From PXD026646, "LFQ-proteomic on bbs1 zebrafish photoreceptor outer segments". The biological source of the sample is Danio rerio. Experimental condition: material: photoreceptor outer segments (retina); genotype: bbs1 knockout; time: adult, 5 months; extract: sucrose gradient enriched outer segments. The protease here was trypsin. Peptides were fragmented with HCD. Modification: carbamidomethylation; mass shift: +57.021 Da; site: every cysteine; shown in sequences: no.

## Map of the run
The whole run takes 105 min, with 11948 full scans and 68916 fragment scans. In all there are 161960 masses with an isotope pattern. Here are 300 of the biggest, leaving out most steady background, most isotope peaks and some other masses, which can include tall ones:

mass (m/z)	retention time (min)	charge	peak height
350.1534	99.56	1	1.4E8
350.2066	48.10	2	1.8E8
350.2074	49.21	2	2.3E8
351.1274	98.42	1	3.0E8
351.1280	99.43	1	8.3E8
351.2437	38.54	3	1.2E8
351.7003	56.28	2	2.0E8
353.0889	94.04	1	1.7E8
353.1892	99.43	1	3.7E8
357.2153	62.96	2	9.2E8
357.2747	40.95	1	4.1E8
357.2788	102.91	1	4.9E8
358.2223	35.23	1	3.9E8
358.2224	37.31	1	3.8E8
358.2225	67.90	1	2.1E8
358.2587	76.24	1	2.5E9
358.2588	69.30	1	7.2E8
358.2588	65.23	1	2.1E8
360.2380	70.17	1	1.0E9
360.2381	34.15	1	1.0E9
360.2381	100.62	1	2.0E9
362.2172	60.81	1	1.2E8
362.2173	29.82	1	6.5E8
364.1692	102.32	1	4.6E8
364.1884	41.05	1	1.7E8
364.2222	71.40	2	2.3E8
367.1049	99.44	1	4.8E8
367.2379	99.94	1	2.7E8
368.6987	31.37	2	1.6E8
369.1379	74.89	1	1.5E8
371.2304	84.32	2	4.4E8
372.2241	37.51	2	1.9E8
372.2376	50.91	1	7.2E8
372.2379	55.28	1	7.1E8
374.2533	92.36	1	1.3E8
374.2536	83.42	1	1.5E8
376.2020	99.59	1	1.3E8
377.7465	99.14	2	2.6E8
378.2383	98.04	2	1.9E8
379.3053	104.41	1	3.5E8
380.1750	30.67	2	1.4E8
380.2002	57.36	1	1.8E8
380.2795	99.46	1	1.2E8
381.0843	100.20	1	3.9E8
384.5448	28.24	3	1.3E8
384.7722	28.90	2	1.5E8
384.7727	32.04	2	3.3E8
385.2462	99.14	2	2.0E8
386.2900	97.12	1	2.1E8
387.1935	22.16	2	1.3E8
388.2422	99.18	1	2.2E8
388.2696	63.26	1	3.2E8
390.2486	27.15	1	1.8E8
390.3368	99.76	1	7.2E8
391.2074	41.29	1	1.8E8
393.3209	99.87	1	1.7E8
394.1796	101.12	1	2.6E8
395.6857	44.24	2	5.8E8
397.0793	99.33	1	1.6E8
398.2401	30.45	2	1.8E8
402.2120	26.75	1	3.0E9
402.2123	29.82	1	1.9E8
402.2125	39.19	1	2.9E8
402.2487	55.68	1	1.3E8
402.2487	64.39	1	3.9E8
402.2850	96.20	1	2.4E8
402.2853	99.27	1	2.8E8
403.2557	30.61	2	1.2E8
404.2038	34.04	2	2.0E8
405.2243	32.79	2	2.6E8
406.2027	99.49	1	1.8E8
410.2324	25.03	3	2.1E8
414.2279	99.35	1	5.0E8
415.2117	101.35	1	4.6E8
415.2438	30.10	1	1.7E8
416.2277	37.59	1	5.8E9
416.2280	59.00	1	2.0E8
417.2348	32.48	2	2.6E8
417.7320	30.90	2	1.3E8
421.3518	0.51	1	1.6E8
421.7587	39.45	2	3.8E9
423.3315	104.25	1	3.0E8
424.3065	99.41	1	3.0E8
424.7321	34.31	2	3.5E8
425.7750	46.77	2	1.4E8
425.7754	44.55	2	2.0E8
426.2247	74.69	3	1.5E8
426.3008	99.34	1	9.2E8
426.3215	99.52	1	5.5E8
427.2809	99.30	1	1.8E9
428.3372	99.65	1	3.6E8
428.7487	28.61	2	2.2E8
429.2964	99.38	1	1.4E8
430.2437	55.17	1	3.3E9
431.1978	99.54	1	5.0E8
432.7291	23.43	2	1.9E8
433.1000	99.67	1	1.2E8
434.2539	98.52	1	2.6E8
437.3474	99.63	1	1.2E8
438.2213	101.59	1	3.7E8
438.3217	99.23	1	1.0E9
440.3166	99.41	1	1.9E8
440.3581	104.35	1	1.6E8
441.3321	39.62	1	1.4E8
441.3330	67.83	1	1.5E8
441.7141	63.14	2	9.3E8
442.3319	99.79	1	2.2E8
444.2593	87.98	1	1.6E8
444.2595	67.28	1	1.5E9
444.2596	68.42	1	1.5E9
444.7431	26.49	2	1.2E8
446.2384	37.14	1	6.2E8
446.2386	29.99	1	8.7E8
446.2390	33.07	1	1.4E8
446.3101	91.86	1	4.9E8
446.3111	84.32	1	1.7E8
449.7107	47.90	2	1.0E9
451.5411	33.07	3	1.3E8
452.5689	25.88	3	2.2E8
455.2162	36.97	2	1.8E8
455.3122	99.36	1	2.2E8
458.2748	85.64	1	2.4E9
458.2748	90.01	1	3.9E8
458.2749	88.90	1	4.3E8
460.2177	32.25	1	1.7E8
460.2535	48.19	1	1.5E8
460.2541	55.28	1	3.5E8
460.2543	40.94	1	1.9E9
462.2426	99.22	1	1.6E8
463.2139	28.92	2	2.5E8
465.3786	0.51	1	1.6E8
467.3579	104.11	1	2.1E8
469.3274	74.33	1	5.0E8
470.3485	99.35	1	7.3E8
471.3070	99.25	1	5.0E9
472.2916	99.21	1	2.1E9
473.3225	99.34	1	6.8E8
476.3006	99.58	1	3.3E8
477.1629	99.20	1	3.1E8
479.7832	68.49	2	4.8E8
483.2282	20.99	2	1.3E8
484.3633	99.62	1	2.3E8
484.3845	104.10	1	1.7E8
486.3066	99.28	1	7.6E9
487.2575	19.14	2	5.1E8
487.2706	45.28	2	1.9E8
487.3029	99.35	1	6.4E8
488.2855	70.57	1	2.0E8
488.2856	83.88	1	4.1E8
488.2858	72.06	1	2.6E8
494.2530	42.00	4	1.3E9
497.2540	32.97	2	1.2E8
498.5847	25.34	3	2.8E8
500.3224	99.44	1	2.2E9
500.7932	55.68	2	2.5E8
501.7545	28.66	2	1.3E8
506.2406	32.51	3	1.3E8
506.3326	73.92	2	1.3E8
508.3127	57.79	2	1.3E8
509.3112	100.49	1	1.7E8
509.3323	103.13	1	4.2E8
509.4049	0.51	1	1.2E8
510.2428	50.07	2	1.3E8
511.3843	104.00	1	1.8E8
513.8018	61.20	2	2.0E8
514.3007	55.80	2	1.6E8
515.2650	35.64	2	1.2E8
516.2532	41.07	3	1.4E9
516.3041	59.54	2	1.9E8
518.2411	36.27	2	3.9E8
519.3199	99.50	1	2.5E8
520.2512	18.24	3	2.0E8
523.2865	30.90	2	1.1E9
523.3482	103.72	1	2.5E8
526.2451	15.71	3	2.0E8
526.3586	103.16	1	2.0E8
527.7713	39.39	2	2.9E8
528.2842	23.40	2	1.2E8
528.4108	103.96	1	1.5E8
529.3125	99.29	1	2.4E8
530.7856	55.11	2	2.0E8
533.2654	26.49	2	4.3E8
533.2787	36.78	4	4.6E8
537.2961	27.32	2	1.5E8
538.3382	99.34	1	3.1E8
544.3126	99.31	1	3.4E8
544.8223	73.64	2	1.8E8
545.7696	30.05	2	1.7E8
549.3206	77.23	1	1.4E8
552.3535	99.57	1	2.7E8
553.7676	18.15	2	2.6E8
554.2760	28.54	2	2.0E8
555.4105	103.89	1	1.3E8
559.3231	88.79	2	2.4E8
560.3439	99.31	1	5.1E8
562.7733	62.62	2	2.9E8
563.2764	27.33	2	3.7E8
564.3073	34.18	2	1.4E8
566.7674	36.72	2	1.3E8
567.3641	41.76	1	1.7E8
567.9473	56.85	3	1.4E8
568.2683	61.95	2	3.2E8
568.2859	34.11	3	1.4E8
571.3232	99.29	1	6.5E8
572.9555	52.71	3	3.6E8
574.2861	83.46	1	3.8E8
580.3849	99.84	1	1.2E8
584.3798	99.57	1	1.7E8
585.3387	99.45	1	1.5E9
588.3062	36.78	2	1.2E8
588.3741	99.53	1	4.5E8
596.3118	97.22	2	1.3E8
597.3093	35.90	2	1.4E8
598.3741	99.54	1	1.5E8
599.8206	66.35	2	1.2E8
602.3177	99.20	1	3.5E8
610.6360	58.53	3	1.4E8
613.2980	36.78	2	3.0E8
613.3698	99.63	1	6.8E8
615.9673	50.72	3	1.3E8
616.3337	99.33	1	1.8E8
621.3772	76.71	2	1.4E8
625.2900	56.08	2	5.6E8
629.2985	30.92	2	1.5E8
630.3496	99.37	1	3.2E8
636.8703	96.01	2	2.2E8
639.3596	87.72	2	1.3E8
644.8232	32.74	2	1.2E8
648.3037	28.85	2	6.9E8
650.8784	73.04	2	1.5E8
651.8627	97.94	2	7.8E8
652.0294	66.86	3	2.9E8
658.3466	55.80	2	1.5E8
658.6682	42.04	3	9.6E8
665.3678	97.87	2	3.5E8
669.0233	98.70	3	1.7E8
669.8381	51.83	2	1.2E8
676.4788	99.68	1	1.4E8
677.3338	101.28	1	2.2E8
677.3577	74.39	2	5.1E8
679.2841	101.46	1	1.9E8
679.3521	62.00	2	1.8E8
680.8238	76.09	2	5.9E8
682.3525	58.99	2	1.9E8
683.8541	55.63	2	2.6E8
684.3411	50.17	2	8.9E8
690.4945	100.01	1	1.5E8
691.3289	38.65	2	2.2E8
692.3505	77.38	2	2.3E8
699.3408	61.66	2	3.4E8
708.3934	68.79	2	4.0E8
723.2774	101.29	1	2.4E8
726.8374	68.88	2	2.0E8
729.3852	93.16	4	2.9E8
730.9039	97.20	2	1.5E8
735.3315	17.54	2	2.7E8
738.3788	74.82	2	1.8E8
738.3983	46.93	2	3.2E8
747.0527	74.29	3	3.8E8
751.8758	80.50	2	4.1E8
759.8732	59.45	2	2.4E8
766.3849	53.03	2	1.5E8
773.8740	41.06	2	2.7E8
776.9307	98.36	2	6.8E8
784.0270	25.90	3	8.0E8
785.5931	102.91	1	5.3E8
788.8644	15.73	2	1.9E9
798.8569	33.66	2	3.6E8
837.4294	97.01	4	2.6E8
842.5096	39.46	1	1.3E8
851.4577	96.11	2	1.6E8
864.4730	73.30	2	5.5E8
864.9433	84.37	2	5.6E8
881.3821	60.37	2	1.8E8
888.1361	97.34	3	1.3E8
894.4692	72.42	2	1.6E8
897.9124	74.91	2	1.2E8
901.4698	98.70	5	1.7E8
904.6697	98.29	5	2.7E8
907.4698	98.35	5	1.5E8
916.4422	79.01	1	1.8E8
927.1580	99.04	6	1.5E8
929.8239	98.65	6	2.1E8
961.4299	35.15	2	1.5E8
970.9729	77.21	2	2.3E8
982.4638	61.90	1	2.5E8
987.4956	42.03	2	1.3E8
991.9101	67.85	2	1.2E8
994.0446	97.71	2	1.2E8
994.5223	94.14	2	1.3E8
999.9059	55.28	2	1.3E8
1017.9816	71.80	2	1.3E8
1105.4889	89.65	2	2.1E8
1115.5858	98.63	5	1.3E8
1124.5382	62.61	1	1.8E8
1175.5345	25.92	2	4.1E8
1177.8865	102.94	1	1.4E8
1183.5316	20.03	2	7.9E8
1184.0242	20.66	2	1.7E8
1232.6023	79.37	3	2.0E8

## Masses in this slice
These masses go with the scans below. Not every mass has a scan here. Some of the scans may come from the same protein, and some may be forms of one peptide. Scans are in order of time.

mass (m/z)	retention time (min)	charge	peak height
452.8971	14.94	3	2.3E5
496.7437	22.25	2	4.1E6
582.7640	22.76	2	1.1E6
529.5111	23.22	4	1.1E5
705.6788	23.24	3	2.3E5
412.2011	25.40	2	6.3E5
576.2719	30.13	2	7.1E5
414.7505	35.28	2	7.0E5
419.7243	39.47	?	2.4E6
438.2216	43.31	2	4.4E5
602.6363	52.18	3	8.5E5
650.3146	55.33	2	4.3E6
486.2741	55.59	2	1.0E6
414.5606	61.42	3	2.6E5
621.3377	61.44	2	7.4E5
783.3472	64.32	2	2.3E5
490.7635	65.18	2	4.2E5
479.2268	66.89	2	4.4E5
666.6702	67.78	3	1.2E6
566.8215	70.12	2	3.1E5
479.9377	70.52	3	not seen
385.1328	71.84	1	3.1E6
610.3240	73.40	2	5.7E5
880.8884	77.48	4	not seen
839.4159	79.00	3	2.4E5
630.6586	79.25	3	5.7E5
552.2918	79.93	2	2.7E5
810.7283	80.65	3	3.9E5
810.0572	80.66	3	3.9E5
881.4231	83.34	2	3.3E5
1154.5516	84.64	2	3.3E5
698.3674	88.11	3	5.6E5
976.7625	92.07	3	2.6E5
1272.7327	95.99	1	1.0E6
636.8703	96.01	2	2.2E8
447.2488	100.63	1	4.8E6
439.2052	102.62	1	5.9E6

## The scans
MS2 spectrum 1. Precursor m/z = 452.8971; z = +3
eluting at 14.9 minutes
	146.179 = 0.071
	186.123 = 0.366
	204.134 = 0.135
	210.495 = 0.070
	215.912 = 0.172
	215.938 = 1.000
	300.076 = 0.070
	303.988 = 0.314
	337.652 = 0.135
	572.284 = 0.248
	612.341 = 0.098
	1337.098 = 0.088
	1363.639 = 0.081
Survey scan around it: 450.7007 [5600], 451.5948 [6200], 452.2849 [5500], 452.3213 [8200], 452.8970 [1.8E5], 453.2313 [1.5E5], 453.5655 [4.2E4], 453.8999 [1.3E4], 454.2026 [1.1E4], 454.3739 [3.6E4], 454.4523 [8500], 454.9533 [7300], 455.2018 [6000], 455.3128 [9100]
Likeliest peptide: NVHADHAASHIGK
How sure: 0.90
Could also be: nothing close
From: NADH dehydrogenase (ubiquinone) complex I, assembly factor 6 (ndufaf6, A0A8M9P823)
Assignments:
m/z 204.134: y2
m/z 612.341: y6
m/z 572.284: y11++
m/z 337.652: b6++
m/z 186.123: a2

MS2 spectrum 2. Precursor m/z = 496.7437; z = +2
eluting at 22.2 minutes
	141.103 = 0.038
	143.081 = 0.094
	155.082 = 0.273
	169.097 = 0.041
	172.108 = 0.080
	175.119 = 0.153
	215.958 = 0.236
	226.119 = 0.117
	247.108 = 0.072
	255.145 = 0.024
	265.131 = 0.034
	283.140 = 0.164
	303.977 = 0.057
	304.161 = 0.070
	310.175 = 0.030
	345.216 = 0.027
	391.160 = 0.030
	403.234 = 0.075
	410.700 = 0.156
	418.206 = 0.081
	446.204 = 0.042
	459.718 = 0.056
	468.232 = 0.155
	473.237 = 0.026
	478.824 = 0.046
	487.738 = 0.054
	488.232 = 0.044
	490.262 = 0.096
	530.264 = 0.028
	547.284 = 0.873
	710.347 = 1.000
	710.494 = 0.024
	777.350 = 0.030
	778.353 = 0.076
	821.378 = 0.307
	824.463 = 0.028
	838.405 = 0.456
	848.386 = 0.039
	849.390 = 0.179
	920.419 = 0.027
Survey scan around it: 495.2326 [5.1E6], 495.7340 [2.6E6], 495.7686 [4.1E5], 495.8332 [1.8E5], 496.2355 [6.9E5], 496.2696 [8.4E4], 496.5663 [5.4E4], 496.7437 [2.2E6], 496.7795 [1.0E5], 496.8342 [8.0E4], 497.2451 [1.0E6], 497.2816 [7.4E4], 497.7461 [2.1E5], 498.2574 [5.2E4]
Likeliest peptide: GPQYGSVER
How sure: 0.99
Could also be: nothing close
From: Protein kinase C and casein kinase substrate in neurons protein 1a isoform X1 (pacsin1a, A0A8M2B8T7)
Assignments:
m/z 175.119: y1
m/z 304.161: y2
m/z 403.234: y3
m/z 490.262: y4
m/z 547.284: y5
m/z 710.347: y6
m/z 838.405: y7
m/z 468.232: y8++
m/z 155.082: b2
m/z 283.140: b3
m/z 446.204: b4
m/z 473.237: y4-NH3
m/z 821.378: y7-NH3
m/z 410.700: y7-H2O++
m/z 459.718: y8-NH3++
m/z 265.131: b3-H2O
m/z 255.145: a3
m/z 418.206: a4
m/z 487.738: prec-H2O++
m/z 488.232: prec-NH3++
m/z 226.119: int PQ

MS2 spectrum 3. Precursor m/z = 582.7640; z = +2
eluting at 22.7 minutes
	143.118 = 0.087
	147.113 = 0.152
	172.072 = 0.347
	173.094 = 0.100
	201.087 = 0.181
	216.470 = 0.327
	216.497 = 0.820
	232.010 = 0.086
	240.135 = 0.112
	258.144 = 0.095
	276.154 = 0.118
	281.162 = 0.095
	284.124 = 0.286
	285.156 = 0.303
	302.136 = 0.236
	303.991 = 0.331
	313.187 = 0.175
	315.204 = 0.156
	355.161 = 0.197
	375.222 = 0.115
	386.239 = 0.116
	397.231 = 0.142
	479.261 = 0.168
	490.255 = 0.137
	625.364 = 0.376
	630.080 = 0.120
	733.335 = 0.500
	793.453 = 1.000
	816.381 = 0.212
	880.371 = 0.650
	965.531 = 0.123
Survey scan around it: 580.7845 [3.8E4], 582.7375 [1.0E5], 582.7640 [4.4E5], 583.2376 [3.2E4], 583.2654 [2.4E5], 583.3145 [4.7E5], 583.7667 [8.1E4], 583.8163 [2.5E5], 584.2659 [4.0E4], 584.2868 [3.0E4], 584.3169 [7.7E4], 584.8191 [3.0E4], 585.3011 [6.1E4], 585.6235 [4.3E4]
Likeliest peptide: NGLM(+15.99)NEDVEK
How sure: 0.99
Could also be: nothing close
From: Protein kinase C and casein kinase substrate in neurons protein 1a isoform X1 (pacsin1a, A0A8M2B8T7)
Assignments:
m/z 147.113: y1
m/z 276.154: y2
m/z 375.222: y3
m/z 490.255: y4
m/z 733.335: y6
m/z 880.371: y7
m/z 172.072: b2
m/z 285.156: b3
m/z 258.144: y2-H2O
Looks chimeric with: AETAPAPAAAPAK, 2+, precursor 583.32. Ions: b2 201.087, b3 302.136, y3 315.204, y4 386.239, y7 625.364, y9 793.453

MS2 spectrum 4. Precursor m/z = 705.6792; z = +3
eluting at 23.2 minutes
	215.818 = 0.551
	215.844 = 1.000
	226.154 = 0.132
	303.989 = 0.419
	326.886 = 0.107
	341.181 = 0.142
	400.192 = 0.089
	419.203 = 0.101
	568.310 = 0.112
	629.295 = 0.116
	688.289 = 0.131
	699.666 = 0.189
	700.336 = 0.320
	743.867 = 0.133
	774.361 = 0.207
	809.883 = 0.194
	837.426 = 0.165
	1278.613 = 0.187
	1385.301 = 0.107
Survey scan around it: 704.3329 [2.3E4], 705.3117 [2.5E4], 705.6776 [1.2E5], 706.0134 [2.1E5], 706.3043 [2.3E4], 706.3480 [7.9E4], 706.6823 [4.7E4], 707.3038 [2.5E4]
Likeliest peptide: KPDGVAPATPNTEHAGQPGDR
How sure: 0.90
Could also be: nothing close
From: Protein kinase C and casein kinase substrate in neurons protein 1a isoform X1 (pacsin1a, A0A8M2B8T7)
Assignments:
m/z 629.295: y6
m/z 700.336: y7
m/z 419.203: y8++
m/z 774.361: y15++
m/z 809.883: y16++
m/z 226.154: b2
m/z 341.181: b3
m/z 568.310: b6
m/z 1278.613: b13
m/z 743.867: b15++
m/z 699.666: prec-H2O+++

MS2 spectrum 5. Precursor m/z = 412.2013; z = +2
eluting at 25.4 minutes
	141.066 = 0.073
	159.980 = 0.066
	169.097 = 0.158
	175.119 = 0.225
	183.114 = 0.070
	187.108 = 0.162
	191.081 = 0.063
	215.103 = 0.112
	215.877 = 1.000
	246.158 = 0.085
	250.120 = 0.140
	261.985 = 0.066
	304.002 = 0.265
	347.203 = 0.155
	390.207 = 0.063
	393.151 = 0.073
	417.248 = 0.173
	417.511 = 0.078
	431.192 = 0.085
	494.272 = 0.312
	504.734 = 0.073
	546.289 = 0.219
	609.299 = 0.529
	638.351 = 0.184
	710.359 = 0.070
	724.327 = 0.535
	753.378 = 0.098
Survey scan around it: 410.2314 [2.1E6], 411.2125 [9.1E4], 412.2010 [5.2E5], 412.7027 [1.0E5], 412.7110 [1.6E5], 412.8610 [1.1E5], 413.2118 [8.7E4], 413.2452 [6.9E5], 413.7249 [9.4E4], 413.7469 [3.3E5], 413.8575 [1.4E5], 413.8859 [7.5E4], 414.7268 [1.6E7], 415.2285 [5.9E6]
Likeliest peptide: VDDFTAR
How sure: 0.99
Could also be: nothing close
From: Glutathione synthetase (gss, Q5XJT8)
Assignments:
m/z 175.119: y1
m/z 246.158: y2
m/z 347.203: y3
m/z 494.272: y4
m/z 609.299: y5
m/z 724.327: y6
m/z 215.103: b2
m/z 187.108: a2

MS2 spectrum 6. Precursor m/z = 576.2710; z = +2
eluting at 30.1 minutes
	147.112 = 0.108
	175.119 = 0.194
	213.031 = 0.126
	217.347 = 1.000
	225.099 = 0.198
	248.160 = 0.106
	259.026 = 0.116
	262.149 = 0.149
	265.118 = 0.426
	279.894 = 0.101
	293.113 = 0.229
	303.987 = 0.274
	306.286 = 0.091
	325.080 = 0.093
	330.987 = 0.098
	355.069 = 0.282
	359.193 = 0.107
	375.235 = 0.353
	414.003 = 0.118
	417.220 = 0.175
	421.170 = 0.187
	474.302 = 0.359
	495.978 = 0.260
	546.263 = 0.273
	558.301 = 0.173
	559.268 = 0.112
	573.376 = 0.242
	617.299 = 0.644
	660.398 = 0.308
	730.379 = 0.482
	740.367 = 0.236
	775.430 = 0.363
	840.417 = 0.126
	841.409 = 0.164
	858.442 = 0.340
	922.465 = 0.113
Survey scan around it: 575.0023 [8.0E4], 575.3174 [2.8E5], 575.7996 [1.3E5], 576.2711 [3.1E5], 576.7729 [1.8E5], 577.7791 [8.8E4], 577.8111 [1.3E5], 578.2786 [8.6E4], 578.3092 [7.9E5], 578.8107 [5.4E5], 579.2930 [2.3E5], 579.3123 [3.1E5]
Likeliest peptide: NDM(+15.99)DSVVISR
How sure: 0.99
Could also be: nothing close
From: Protein PALS1 (pals1a, Q8JHF4)
Assignments:
m/z 175.119: y1
m/z 262.149: y2
m/z 375.235: y3
m/z 474.302: y4
m/z 573.376: y5
m/z 660.398: y6
m/z 775.430: y7
m/z 922.465: y8

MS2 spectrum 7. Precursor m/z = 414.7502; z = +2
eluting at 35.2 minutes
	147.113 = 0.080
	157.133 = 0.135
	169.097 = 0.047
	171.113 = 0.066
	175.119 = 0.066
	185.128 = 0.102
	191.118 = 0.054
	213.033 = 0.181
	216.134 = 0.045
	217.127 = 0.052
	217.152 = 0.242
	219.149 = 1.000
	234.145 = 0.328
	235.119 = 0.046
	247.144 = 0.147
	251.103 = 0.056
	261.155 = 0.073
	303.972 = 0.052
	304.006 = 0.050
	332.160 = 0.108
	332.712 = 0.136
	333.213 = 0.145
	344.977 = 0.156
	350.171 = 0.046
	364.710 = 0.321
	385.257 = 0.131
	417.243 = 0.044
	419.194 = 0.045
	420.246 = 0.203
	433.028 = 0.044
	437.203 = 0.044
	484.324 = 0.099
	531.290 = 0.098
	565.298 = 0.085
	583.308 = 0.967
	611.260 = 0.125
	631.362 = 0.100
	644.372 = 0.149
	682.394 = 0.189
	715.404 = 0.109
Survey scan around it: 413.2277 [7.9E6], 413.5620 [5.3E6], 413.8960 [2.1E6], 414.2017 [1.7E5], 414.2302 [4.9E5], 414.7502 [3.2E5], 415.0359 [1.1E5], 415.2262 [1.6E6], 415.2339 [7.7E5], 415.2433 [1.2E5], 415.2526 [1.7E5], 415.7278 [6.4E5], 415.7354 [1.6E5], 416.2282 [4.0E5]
Likeliest peptide: LALNGVGGK
How sure: 0.99
Could also be: nothing close
From: Enoyl-[acyl-carrier-protein] reductase, mitochondrial (mecr, Q6GQN8)
Assignments:
m/z 147.113: y1
m/z 261.155: y3
m/z 417.243: y5
m/z 531.290: y6
m/z 644.372: y7
m/z 715.404: y8
m/z 185.128: b2
m/z 682.394: b8
m/z 157.133: a2

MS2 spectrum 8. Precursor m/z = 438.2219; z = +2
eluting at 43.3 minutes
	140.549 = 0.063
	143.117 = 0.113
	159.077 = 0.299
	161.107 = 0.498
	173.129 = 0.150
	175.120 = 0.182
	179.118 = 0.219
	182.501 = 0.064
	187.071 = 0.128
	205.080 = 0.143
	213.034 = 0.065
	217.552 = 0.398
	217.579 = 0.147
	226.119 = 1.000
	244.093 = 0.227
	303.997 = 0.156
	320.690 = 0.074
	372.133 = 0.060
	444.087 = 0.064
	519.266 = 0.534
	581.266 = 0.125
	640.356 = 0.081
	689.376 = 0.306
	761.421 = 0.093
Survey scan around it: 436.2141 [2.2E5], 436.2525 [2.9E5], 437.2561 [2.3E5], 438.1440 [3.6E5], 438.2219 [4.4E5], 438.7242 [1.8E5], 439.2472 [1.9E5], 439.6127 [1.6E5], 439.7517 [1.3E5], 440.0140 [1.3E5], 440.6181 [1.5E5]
Likeliest peptide: DAGIGTWR
How sure: 0.70
Could also be: nothing close
From: Enoyl-[acyl-carrier-protein] reductase, mitochondrial (mecr, Q6GQN8), if the peptide is right
Assignments:
m/z 175.120: y1
m/z 519.266: y4
m/z 689.376: y6
m/z 187.071: b2
m/z 244.093: b3
m/z 159.077: a2

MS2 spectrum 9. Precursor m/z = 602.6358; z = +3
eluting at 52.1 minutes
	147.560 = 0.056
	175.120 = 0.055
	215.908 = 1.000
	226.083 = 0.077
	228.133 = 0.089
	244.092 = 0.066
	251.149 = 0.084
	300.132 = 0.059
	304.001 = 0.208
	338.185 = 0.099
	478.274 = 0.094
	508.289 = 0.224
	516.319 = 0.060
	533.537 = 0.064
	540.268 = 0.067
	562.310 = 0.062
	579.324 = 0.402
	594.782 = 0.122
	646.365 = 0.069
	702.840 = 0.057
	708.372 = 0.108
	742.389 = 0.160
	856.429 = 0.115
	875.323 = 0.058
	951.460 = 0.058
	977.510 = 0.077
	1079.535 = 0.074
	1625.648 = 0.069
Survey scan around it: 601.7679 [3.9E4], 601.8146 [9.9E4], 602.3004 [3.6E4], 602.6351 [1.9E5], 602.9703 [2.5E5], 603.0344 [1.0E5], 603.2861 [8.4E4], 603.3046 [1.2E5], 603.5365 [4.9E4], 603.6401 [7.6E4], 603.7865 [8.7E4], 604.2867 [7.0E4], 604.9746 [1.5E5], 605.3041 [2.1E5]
Likeliest peptide: HLNLTENQNYAAVYR
How sure: 0.99
Could also be: nothing close
From: Protein kinase C and casein kinase substrate in neurons protein 1a isoform X1 (pacsin1a, A0A8M2B8T7)
Assignments:
m/z 175.120: y1
m/z 338.185: y2
m/z 508.289: y4
m/z 742.389: y6
m/z 856.429: y7
m/z 251.149: b2
m/z 478.274: b4
m/z 579.324: b5
m/z 708.372: b6

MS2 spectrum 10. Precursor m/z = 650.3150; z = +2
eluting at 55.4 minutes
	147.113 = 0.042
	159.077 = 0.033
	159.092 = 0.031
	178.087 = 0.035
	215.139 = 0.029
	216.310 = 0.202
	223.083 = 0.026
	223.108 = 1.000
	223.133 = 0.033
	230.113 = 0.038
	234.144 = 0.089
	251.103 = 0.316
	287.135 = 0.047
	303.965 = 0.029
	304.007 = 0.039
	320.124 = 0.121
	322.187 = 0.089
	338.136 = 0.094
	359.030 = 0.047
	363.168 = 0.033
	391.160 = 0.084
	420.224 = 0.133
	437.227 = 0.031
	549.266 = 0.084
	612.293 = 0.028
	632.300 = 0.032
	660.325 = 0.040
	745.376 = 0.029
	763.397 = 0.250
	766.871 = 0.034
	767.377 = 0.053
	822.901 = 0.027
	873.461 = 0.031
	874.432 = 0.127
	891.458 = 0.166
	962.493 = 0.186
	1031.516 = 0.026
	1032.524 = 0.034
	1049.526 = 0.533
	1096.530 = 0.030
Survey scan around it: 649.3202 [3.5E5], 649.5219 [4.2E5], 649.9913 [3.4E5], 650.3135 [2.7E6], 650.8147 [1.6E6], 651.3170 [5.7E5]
Likeliest peptide: SYSAQLTEWSK
How sure: 0.99
Could also be: nothing close
From: Protein kinase C and casein kinase substrate in neurons protein 1a isoform X1 (pacsin1a, A0A8M2B8T7)
Assignments:
m/z 147.113: y1
m/z 234.144: y2
m/z 420.224: y3
m/z 549.266: y4
m/z 763.397: y6
m/z 891.458: y7
m/z 962.493: y8
m/z 1049.526: y9
m/z 251.103: b2
m/z 338.136: b3
m/z 874.432: y7-NH3
m/z 437.227: y7-H2O++
m/z 1031.516: y9-H2O
m/z 320.124: b3-H2O
m/z 391.160: b4-H2O
m/z 632.300: b6-H2O
m/z 223.108: a2
m/z 159.077: int SA
m/z 215.139: int LT
m/z 287.135: int SAQ
m/z 159.092: immonium W

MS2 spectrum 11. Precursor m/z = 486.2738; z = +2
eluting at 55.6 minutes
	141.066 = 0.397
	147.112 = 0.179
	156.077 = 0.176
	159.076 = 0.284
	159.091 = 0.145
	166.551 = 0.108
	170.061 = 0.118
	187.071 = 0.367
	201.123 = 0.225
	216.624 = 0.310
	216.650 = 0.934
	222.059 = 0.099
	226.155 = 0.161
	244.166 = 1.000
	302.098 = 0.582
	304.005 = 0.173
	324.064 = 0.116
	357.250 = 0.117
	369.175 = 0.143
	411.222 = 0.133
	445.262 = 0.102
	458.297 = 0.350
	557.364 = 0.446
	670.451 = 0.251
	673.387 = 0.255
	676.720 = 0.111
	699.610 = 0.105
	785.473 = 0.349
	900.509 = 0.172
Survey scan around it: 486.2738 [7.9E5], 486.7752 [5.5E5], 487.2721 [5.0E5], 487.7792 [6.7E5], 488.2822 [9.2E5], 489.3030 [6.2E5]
Likeliest peptide: ADDLVTLPK
How sure: 0.99
Could also be: nothing close
From: Enoyl-[acyl-carrier-protein] reductase, mitochondrial (mecr, Q6GQN8)
Assignments:
m/z 147.112: y1
m/z 244.166: y2
m/z 357.250: y3
m/z 458.297: y4
m/z 557.364: y5
m/z 670.451: y6
m/z 785.473: y7
m/z 900.509: y8
m/z 187.071: b2
m/z 302.098: b3
m/z 226.155: y2-H2O
m/z 159.076: a2
m/z 201.123: int VT

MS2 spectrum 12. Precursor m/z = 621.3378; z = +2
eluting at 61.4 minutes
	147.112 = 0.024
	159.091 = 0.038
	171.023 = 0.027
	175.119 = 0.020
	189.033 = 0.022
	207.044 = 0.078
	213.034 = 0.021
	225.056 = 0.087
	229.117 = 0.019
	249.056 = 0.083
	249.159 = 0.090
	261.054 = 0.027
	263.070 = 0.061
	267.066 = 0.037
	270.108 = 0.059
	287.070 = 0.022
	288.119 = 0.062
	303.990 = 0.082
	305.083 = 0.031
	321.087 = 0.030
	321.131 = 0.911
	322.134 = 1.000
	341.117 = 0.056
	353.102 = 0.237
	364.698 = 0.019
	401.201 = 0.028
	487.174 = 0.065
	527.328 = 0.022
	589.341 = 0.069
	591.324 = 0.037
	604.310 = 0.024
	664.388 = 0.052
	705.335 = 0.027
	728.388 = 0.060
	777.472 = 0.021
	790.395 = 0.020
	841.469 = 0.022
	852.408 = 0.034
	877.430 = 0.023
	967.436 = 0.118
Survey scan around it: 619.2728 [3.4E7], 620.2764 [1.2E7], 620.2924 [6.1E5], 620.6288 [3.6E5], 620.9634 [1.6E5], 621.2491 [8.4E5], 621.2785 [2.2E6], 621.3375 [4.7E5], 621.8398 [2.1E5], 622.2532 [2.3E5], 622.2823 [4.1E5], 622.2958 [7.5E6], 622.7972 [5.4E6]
Likeliest peptide: DTALLHGVLM(+15.99)R
How sure: 0.90
Could also be: nothing close
From: Glutathione synthetase (gss, Q5XJT8)
Assignments:
m/z 175.119: y1
m/z 591.324: y5
m/z 728.388: y6
m/z 364.698: y6++
m/z 841.469: y7
m/z 288.119: b3
m/z 401.201: b4
m/z 527.328: y5-CH4SO
m/z 664.388: y6-CH4SO
m/z 777.472: y7-CH4SO
m/z 270.108: b3-H2O
m/z 589.341: prec-CH4SO++

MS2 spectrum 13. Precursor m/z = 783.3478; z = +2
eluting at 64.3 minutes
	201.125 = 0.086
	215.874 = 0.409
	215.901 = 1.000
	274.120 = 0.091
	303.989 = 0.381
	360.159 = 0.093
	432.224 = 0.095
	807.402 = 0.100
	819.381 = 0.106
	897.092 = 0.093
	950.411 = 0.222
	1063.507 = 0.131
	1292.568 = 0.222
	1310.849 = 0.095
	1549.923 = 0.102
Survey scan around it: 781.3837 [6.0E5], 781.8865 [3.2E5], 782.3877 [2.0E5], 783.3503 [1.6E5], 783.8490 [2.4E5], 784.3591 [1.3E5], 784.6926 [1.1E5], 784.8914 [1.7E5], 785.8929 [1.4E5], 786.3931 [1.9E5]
Likeliest peptide: LCNDLMNCLQER
How sure: 0.90
Could also be: nothing close
From: Protein kinase C and casein kinase substrate in neurons protein 1a isoform X1 (pacsin1a, A0A8M2B8T7)
Assignments:
m/z 432.224: y3
m/z 819.381: y6
m/z 950.411: y7
m/z 1063.507: y8
m/z 1292.568: y10
m/z 274.120: b2
m/z 360.159: int DLM

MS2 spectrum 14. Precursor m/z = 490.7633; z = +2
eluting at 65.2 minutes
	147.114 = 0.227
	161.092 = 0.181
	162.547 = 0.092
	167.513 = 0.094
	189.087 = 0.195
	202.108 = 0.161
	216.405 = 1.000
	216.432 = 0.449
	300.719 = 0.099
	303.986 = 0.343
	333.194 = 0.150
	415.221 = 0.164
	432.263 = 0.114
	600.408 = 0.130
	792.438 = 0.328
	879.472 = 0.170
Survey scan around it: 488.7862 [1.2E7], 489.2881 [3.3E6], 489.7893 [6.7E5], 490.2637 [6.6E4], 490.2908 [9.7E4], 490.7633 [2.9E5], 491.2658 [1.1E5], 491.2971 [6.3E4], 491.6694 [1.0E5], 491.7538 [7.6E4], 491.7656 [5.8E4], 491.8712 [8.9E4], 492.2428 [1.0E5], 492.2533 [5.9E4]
Likeliest peptide: TSGGVFVWK
How sure: 0.99
Could also be: nothing close
From: Macrophage-capping protein (scinlb, A5PMZ3)
Assignments:
m/z 147.114: y1
m/z 333.194: y2
m/z 432.263: y3
m/z 792.438: y7
m/z 879.472: y8
m/z 189.087: b2
m/z 161.092: a2

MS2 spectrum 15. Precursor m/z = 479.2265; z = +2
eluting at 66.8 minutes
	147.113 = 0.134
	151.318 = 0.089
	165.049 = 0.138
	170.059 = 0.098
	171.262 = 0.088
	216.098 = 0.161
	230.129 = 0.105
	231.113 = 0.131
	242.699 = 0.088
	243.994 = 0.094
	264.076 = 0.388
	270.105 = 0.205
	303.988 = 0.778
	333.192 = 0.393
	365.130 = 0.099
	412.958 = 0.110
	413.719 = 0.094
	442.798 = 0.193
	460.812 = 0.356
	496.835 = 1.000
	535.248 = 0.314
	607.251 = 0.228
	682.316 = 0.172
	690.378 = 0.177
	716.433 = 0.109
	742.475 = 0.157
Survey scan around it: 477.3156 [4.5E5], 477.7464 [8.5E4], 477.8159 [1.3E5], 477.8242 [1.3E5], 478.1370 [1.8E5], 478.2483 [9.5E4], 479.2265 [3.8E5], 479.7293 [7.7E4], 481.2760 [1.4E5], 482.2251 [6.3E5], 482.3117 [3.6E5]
Likeliest peptide: QFFSDWK
How sure: 0.85
Could also be: nothing close
From: Macrophage-capping protein (scinlb, A5PMZ3)
Assignments:
m/z 147.113: y1
m/z 333.192: y2
m/z 535.248: y4
m/z 682.316: y5
m/z 607.251: b5-H2O

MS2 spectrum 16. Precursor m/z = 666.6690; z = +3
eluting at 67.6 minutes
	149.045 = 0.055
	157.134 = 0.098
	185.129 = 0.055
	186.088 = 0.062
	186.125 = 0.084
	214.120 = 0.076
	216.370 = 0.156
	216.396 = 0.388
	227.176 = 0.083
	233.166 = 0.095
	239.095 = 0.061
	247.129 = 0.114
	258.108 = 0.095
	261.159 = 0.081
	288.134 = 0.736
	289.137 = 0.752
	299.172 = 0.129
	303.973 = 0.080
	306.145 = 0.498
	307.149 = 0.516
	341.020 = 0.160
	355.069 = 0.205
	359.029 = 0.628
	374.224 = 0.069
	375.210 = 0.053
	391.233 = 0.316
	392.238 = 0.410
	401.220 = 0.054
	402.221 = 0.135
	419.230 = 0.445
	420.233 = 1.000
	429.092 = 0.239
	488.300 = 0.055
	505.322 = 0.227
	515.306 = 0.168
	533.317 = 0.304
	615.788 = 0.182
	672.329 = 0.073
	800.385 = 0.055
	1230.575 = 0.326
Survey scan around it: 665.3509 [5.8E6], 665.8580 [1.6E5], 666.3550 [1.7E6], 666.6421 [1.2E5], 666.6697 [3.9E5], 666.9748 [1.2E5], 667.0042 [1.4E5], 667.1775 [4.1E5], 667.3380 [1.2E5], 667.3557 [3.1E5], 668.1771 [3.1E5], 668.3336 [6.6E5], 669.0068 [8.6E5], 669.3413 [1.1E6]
Likeliest peptide: IANVEQIPFDASSLHDNK
How sure: 0.90
Could also be: nothing close
From: Macrophage-capping protein (scinlb, A5PMZ3)
Assignments:
m/z 261.159: y2
m/z 800.385: y7
m/z 1230.575: y11
m/z 615.788: y11++
m/z 672.329: y12++
m/z 185.129: b2
m/z 299.172: b3
m/z 157.134: a2

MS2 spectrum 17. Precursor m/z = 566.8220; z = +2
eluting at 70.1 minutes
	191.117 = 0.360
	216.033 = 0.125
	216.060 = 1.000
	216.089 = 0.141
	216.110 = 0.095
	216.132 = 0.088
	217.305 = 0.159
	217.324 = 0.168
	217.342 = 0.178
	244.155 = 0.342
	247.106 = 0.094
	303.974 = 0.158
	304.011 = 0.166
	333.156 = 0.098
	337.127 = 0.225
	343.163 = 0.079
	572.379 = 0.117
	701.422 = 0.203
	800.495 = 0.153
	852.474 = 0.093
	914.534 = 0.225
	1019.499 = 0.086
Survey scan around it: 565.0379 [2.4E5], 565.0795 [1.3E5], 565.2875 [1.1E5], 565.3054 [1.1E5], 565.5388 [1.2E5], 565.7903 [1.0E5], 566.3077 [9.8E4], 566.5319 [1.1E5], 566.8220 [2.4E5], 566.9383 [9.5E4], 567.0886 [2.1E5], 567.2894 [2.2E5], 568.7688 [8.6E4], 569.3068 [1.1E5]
Likeliest peptide: AFNVELAQIK
How sure: 0.90
Could also be: nothing close
From: NADH dehydrogenase (ubiquinone) complex I, assembly factor 6 (ndufaf6, A0A8M9P823)
Assignments:
m/z 572.379: y5
m/z 701.422: y6
m/z 800.495: y7
m/z 914.534: y8
m/z 333.156: b3
m/z 191.117: a2
m/z 343.163: int NVE

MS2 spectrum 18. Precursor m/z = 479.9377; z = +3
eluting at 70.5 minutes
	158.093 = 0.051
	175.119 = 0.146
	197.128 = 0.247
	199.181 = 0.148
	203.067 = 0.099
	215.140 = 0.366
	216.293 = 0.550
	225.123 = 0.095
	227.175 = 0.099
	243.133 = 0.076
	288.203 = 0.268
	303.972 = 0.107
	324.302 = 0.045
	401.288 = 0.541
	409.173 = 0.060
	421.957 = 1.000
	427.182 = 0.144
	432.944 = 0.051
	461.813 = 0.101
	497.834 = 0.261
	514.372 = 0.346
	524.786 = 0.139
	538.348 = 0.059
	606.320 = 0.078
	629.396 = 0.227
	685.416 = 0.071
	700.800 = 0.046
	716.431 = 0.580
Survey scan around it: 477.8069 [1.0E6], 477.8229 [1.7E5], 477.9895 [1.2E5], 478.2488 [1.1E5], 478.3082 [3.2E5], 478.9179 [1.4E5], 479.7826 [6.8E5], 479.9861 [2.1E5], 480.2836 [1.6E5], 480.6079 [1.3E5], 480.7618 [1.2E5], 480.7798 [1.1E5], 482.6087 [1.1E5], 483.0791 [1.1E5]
Likeliest peptide: LLYPEHFHLLR
How sure: 0.99
Could also be: nothing close
From: Serine/threonine-protein phosphatase (ppp5c, F6NMN3)
Assignments:
m/z 175.119: y1
m/z 288.203: y2
m/z 401.288: y3
m/z 538.348: y4
m/z 685.416: y5
m/z 524.786: y8++
m/z 606.320: y9++
m/z 227.175: b2
m/z 158.093: y1-NH3
m/z 199.181: a2

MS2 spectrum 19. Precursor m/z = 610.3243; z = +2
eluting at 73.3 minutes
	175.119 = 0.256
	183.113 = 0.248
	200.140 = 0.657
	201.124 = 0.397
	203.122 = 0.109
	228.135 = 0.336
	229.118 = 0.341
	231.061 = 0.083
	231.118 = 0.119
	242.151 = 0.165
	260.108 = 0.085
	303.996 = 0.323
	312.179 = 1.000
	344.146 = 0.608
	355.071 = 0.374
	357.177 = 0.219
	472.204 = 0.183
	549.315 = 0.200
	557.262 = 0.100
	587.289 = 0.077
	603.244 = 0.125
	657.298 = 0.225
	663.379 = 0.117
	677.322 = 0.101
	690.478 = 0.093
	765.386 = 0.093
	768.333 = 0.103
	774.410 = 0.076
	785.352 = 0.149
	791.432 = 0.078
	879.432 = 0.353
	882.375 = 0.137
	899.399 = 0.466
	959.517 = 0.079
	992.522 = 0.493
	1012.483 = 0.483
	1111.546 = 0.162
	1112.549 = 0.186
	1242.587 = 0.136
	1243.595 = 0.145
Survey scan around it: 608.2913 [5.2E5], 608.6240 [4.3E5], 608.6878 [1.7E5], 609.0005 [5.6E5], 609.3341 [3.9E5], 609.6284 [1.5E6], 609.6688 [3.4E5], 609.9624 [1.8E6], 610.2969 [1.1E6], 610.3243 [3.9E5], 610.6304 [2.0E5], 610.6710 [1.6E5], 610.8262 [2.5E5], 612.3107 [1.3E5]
Likeliest peptide: NIINTDGFGLR
How sure: 0.85
Could also be: nothing close
From: Mitochondrial 2-oxodicarboxylate carrier (slc25a21, Q08C83)
Assignments:
m/z 175.119: y1
m/z 549.315: y5
m/z 765.386: y7
m/z 879.432: y8
m/z 992.522: y9
m/z 228.135: b2
m/z 200.140: a2

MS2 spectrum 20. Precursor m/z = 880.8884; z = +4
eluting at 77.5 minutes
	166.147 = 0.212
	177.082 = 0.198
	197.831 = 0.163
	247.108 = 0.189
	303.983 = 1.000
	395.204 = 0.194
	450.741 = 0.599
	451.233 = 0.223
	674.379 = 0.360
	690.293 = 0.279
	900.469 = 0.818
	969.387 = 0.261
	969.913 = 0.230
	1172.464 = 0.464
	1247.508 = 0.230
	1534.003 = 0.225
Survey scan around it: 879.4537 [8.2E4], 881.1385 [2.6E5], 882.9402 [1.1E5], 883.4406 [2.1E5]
Likeliest peptide: WFSNNHGPGMHM(+15.99)NWPQFEEYNPEATNAVAK picked at isotope +1
How sure: 0.30
Could also be: WFSNNHGPGM(+15.99)HMNWPQFEEYNPEATNAVAK picked at isotope +1 (confidence 0.30)
From: Protein kinase C and casein kinase substrate in neurons protein 1a isoform X1 (pacsin1a, A0A8M2B8T7), if the peptide is right
Assignments under the best match:
m/z 674.379: y7
m/z 900.469: y9
m/z 450.741: y9++
m/z 969.387: b16++
m/z 1247.508: b11-H2O

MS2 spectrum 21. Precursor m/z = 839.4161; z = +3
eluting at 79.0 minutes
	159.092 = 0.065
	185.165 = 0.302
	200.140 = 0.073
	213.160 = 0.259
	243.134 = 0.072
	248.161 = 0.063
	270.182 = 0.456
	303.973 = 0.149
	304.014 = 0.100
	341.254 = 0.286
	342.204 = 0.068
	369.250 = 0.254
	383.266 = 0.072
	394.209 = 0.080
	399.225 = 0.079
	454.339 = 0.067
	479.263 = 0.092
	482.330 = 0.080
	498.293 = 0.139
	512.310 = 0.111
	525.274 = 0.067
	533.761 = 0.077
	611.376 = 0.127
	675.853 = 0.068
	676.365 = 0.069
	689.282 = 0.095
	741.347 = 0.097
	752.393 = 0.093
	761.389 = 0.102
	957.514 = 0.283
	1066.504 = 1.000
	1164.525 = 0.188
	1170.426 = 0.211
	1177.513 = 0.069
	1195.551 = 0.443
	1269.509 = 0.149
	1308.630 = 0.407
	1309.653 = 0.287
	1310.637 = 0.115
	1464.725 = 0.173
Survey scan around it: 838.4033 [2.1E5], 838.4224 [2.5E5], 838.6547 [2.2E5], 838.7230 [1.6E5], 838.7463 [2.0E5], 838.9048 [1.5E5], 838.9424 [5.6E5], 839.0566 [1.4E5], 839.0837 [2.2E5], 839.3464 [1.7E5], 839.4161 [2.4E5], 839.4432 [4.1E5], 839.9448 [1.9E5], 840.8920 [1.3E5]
Likeliest peptide: SAVEDIYRDDPPAQPVSAELWR picked at isotope +2
How sure: 0.50
Could also be: nothing close
From: NADH dehydrogenase (ubiquinone) complex I, assembly factor 6 (ndufaf6, A0A8M9P823), if the peptide is right
Assignments:
m/z 761.389: y6
m/z 957.514: y8
m/z 479.263: y8++
m/z 675.853: y12++
m/z 1164.525: b10
m/z 159.092: immonium W

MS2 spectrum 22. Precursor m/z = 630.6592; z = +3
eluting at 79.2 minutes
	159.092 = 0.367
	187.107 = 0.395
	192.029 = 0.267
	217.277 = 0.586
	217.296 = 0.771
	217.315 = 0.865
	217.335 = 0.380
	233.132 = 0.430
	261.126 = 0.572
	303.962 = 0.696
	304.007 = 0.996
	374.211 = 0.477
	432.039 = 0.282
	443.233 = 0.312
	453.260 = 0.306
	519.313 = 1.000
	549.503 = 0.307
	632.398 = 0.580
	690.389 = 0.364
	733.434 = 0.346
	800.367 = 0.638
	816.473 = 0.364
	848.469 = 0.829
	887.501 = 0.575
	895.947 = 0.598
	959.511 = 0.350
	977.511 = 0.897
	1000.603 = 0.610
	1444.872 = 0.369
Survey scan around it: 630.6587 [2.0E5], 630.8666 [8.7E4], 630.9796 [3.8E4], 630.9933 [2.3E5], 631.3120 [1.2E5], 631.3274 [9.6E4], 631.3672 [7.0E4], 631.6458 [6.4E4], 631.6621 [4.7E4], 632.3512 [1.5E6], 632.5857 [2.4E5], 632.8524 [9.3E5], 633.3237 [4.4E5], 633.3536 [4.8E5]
Likeliest peptide: VSQNHSFLEDTLASTIK
How sure: 0.99
Could also be: nothing close
From: Glutathione synthetase (gss, Q5XJT8)
Assignments:
m/z 519.313: y5
m/z 632.398: y6
m/z 848.469: y8
m/z 977.511: y9
m/z 895.947: y16++
m/z 187.107: b2
m/z 800.367: b7
m/z 959.511: y9-H2O

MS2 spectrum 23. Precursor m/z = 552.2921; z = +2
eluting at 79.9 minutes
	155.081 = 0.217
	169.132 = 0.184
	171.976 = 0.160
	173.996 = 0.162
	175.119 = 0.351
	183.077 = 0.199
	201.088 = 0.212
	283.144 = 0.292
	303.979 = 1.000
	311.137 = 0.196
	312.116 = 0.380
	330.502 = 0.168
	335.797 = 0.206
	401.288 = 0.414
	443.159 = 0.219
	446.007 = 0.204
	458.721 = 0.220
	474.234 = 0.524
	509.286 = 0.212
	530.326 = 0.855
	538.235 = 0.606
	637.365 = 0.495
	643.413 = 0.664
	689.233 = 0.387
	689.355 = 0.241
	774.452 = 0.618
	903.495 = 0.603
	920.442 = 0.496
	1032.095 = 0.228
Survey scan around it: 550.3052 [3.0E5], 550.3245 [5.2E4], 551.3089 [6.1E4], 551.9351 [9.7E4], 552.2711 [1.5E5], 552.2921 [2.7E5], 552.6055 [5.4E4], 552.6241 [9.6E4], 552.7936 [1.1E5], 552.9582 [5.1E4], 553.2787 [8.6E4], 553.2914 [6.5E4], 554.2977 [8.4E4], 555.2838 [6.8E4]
Likeliest peptide: EAEMLEILR
How sure: 0.99
Could also be: nothing close
From: Oxygen-dependent coproporphyrinogen-III oxidase, mitochondrial (cpox, Q05AK3)
Assignments:
m/z 175.119: y1
m/z 401.288: y3
m/z 530.326: y4
m/z 643.413: y5
m/z 774.452: y6
m/z 903.495: y7
m/z 201.088: b2
m/z 183.077: b2-H2O
m/z 312.116: b3-H2O
m/z 443.159: b4-H2O

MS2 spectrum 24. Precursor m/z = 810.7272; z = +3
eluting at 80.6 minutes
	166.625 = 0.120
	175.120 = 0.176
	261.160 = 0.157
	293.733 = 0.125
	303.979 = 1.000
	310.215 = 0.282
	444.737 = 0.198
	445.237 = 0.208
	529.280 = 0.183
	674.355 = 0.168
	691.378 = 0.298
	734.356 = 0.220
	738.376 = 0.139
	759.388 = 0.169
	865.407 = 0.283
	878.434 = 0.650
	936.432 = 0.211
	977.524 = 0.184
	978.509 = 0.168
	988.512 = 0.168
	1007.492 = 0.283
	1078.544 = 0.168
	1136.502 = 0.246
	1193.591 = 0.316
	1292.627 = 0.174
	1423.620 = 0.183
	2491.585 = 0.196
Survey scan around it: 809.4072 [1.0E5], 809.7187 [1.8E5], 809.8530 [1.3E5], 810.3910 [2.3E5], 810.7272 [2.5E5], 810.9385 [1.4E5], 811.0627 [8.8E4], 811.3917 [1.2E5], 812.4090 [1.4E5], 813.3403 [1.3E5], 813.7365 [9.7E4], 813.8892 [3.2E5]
Likeliest peptide: QALLHTQNVSAEEAAMYYFNK picked at isotope +2
How sure: 0.90
Could also be: nothing close
From: peptidyl-tRNA hydrolase (si:dkey-19e4.5, I3ITK3)
Assignments:
m/z 261.160: y2
m/z 734.356: y5
m/z 865.407: y6
m/z 936.432: y7
m/z 1136.502: y9
m/z 1423.620: y12
m/z 444.737: b8-H2O++
m/z 445.237: b8-NH3++
m/z 988.512: b9-NH3
m/z 738.376: b14-NH3++

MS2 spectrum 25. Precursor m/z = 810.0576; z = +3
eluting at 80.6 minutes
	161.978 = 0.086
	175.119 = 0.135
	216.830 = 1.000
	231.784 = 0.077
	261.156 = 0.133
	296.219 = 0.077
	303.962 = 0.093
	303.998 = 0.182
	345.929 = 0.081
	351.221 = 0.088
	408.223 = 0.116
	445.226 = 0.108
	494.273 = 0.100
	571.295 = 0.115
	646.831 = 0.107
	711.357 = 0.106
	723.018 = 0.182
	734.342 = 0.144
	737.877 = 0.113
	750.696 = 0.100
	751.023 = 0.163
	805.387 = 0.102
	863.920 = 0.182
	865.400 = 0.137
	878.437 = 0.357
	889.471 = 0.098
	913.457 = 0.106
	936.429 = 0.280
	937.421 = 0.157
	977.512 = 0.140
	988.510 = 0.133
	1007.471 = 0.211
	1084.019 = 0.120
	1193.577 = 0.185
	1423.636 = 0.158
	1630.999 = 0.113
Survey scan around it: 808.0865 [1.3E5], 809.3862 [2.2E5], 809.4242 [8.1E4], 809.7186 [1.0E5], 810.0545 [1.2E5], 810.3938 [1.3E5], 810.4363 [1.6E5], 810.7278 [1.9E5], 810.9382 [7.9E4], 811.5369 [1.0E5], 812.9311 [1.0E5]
Likeliest peptide: QALLHTQNVSAEEAAMYYFNK
How sure: 0.90
Could also be: nothing close
From: peptidyl-tRNA hydrolase (si:dkey-19e4.5, I3ITK3)
Assignments:
m/z 261.156: y2
m/z 408.223: y3
m/z 571.295: y4
m/z 734.342: y5
m/z 865.400: y6
m/z 936.429: y7
m/z 1007.471: y8
m/z 1423.636: y12
m/z 646.831: b12++
m/z 711.357: b13++
m/z 445.226: b8-NH3++
m/z 988.510: b9-NH3
m/z 494.273: b9-H2O++
m/z 737.877: b14-H2O++

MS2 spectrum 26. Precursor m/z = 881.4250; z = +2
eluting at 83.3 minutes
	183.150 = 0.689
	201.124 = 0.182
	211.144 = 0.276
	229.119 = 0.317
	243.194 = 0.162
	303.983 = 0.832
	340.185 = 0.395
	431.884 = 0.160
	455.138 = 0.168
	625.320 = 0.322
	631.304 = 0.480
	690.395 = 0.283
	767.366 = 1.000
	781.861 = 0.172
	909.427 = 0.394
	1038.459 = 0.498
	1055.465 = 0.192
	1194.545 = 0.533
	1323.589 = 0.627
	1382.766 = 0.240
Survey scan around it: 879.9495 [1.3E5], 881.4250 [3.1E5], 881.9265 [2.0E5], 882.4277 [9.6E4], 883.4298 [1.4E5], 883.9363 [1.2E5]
Likeliest peptide: DIPIEGVEFMGPNSEK
How sure: 0.90
Could also be: nothing close
From: TP53-regulated inhibitor of apoptosis 1 (triap1, F1Q6Y0)
Assignments:
m/z 631.304: y6
m/z 1038.459: y9
m/z 1194.545: y11
m/z 1323.589: y12
m/z 767.366: y14++
m/z 229.119: b2
m/z 625.320: b6
m/z 201.124: a2
m/z 183.150: int IP-CO
m/z 211.144: int IP
m/z 340.185: int PIE

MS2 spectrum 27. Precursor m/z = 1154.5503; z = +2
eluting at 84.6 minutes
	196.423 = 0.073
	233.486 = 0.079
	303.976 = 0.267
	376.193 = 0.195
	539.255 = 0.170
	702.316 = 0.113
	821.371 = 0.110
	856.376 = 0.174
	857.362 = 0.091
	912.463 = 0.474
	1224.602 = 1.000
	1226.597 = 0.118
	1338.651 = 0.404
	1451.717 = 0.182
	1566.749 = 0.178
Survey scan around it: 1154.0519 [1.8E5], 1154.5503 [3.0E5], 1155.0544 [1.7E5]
Likeliest peptide: YYTEALDLNPTNPIYYSNR picked at isotope +1
How sure: 0.90
Could also be: nothing close
From: Serine/threonine-protein phosphatase (ppp5c, F6NMN3)
Assignments:
m/z 376.193: y3
m/z 539.255: y4
m/z 702.316: y5
m/z 912.463: y7
m/z 1224.602: y10
m/z 1338.651: y11
m/z 1451.717: y12
m/z 1566.749: y13
m/z 856.376: b7

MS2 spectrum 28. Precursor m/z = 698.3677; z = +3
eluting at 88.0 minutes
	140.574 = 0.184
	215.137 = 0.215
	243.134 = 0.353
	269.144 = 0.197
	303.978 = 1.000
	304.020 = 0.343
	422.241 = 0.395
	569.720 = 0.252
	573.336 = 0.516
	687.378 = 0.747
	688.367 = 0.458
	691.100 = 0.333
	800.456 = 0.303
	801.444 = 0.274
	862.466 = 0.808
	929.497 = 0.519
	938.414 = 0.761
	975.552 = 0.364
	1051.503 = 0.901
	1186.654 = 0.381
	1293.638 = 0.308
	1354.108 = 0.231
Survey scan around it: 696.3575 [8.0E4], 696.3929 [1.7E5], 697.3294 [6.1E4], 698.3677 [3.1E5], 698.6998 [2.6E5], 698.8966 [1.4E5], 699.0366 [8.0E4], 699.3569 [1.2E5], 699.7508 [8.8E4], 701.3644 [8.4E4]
Likeliest peptide: SGLLHEGDEILEINGVEIR
How sure: 0.90
Could also be: nothing close
From: Protein PALS1 (pals1a, Q8JHF4)
Assignments:
m/z 573.336: y5
m/z 687.378: y6
m/z 800.456: y7
m/z 929.497: y8
m/z 938.414: b9
m/z 1051.503: b10
m/z 1293.638: b12
m/z 215.137: int EI-CO
m/z 243.134: int EI

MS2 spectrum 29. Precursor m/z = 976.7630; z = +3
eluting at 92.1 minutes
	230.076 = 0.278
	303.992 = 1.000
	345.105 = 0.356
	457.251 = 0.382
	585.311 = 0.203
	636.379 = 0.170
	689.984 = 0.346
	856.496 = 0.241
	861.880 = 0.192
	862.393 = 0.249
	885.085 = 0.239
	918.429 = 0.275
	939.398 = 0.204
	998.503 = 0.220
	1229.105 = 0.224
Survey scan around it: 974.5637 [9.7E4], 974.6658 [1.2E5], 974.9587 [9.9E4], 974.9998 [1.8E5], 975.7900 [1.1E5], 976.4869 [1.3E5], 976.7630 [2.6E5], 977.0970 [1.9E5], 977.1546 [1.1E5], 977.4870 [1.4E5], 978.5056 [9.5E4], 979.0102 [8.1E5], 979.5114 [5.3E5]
Likeliest peptide: NDDFDNEEILTYEEMALYHQPANR picked at isotope +1
How sure: 0.75
Could also be: NDDFDN(+0.98)EEILTYEEMALYHQPANR (confidence 0.15)
From: Protein PALS1 (pals1a, Q8JHF4)
Assignments under the best match:
m/z 457.251: y4
m/z 585.311: y5
m/z 998.503: y8
m/z 918.429: y15++
m/z 230.076: b2
m/z 345.105: b3

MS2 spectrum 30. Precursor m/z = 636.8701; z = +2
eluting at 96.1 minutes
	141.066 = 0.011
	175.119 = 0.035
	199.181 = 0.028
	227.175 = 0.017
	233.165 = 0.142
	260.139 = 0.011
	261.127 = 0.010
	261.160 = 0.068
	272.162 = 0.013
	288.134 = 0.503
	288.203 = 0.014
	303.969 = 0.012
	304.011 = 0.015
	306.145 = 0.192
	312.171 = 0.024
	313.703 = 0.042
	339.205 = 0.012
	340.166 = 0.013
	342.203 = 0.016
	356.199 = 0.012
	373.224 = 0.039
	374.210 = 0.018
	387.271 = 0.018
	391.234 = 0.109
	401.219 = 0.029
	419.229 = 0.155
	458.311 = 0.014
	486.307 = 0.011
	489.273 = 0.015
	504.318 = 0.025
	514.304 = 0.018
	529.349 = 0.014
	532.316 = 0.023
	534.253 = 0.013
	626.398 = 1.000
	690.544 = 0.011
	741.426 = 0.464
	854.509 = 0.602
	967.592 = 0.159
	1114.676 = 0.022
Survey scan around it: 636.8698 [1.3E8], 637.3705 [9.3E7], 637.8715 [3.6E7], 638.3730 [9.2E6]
Likeliest peptide: AFSLLEPLGGIR
How sure: 0.85
Could also be: nothing close
From: Kelch-like protein 9 isoform X1 (si:rp71-68n21.9, E9QHV0)
Assignments:
m/z 175.119: y1
m/z 288.203: y2
m/z 741.426: y7
m/z 854.509: y8
m/z 967.592: y9
m/z 306.145: b3
m/z 419.229: b4
m/z 532.316: b5
m/z 288.134: b3-H2O
m/z 401.219: b4-H2O
m/z 514.304: b5-H2O
m/z 391.234: a4
m/z 504.318: a5
m/z 199.181: int LL-CO
m/z 227.175: int LL

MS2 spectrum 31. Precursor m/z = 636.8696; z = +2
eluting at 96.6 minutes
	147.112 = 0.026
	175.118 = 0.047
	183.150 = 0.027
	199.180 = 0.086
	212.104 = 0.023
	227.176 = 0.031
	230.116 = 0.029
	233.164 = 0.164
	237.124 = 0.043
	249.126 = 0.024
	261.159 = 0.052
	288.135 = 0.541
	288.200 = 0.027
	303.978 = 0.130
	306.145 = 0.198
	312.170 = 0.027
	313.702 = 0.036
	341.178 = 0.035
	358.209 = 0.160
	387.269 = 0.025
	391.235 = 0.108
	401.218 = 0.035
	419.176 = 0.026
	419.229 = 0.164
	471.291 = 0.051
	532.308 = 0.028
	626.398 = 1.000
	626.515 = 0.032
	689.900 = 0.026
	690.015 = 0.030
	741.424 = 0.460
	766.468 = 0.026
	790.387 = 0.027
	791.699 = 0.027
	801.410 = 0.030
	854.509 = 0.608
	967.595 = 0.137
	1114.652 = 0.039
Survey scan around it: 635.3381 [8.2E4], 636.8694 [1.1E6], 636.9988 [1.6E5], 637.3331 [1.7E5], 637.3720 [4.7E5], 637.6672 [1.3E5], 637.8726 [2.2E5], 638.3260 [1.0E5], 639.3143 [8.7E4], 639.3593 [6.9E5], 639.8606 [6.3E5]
The same precursor as scan 30. The peaks in common include scan 30's b3, b4, b5, y1, y2, y7, y8 and y9.
Likeliest peptide: AFSLLEPLGGIR
How sure: 0.90
Could also be: nothing close
From: Kelch-like protein 9 isoform X1 (si:rp71-68n21.9, E9QHV0)
Assignments:
m/z 175.118: y1
m/z 288.200: y2
m/z 741.424: y7
m/z 854.509: y8
m/z 967.595: y9
m/z 306.145: b3
m/z 419.229: b4
m/z 532.308: b5
m/z 288.135: b3-H2O
m/z 401.218: b4-H2O
m/z 391.235: a4
m/z 199.180: int LL-CO
m/z 227.176: int LL

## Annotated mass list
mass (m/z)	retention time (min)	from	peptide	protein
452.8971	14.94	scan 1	NVHADHAASHIGK	ndufaf6
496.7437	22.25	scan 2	GPQYGSVER	pacsin1a
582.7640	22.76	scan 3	NGLM(+15.99)NEDVEK	pacsin1a
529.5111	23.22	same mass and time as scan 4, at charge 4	KPDGVAPATPNTEHAGQPGDR	pacsin1a
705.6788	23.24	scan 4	KPDGVAPATPNTEHAGQPGDR	pacsin1a
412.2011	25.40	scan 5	VDDFTAR	gss
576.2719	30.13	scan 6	NDM(+15.99)DSVVISR	pals1a
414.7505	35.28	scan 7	LALNGVGGK	mecr
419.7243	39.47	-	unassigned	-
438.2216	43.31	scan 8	DAGIGTWR (uncertain)	mecr, if the peptide is right
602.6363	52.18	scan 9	HLNLTENQNYAAVYR	pacsin1a
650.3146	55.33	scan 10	SYSAQLTEWSK	pacsin1a
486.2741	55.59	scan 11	ADDLVTLPK	mecr
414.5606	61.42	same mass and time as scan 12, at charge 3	DTALLHGVLM(+15.99)R	gss
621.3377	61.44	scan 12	DTALLHGVLM(+15.99)R	gss
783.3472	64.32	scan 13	LCNDLMNCLQER	pacsin1a
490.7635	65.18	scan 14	TSGGVFVWK	scinlb
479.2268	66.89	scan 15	QFFSDWK	scinlb
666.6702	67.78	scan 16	IANVEQIPFDASSLHDNK	scinlb
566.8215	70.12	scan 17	AFNVELAQIK	ndufaf6
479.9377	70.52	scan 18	LLYPEHFHLLR	ppp5c
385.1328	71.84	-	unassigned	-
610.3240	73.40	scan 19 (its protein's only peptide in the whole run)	NIINTDGFGLR	slc25a21 (rests on one peptide)
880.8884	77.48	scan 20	WFSNNHGPGMHM(+15.99)NWPQFEEYNPEATNAVAK picked at isotope +1 (only a guess)	pacsin1a, if the peptide is right
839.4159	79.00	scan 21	SAVEDIYRDDPPAQPVSAELWR picked at isotope +2 (only a guess)	ndufaf6, if the peptide is right
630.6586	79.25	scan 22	VSQNHSFLEDTLASTIK	gss
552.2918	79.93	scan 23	EAEMLEILR	cpox
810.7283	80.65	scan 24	QALLHTQNVSAEEAAMYYFNK picked at isotope +2	si:dkey-19e4.5
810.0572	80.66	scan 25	QALLHTQNVSAEEAAMYYFNK	si:dkey-19e4.5
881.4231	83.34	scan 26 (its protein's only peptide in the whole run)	DIPIEGVEFMGPNSEK	triap1 (rests on one peptide)
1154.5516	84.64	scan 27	YYTEALDLNPTNPIYYSNR picked at isotope +1	ppp5c
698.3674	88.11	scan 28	SGLLHEGDEILEINGVEIR	pals1a
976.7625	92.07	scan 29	NDDFDNEEILTYEEMALYHQPANR picked at isotope +1 (uncertain)	pals1a
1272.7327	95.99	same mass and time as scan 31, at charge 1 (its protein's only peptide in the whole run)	AFSLLEPLGGIR	si:rp71-68n21.9 (rests on one peptide)
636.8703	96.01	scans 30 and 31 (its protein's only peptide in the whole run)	AFSLLEPLGGIR	si:rp71-68n21.9 (rests on one peptide)
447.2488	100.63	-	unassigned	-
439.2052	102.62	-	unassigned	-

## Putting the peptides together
- Scans 1 and 17: 2 peptides of NADH dehydrogenase (ubiquinone) complex I, assembly factor 6 (ndufaf6, A0A8M9P823). These scans cover residues 87-96 and 192-204 of its 328 residues. Scan 21 may belong here too.
- Scans 2, 3, 4, 9, 10 and 13: 6 peptides of Protein kinase C and casein kinase substrate in neurons protein 1a isoform X1 (pacsin1a, A0A8M2B8T7). These scans cover residues 37-48, 54-64, 73-81, 102-111, 250-264 and 315-335 of its 438 residues. Scan 20 may belong here too.
- Scans 5, 12 and 22: 3 peptides of Glutathione synthetase (gss, Q5XJT8). These scans cover residues 24-34 and 79-102 of its 475 residues.
- Scans 6, 28 and 29: 3 peptides of Protein PALS1 (pals1a, Q8JHF4). These scans cover residues 275-284, 294-312 and 457-480 of its 677 residues.
- Scans 7 and 11: 2 peptides of Enoyl-[acyl-carrier-protein] reductase, mitochondrial (mecr, Q6GQN8). These scans cover residues 148-156 and 261-269 of its 377 residues. Scan 8 may belong here too.
- Scans 14, 15 and 16: 3 peptides of Macrophage-capping protein (scinlb, A5PMZ3). These scans cover residues 335-341, 358-375 and 542-550 of its 720 residues.
- Scans 18 and 27: 2 peptides of Serine/threonine-protein phosphatase (ppp5c, F6NMN3). These scans cover residues 40-58 and 281-291 of its 489 residues.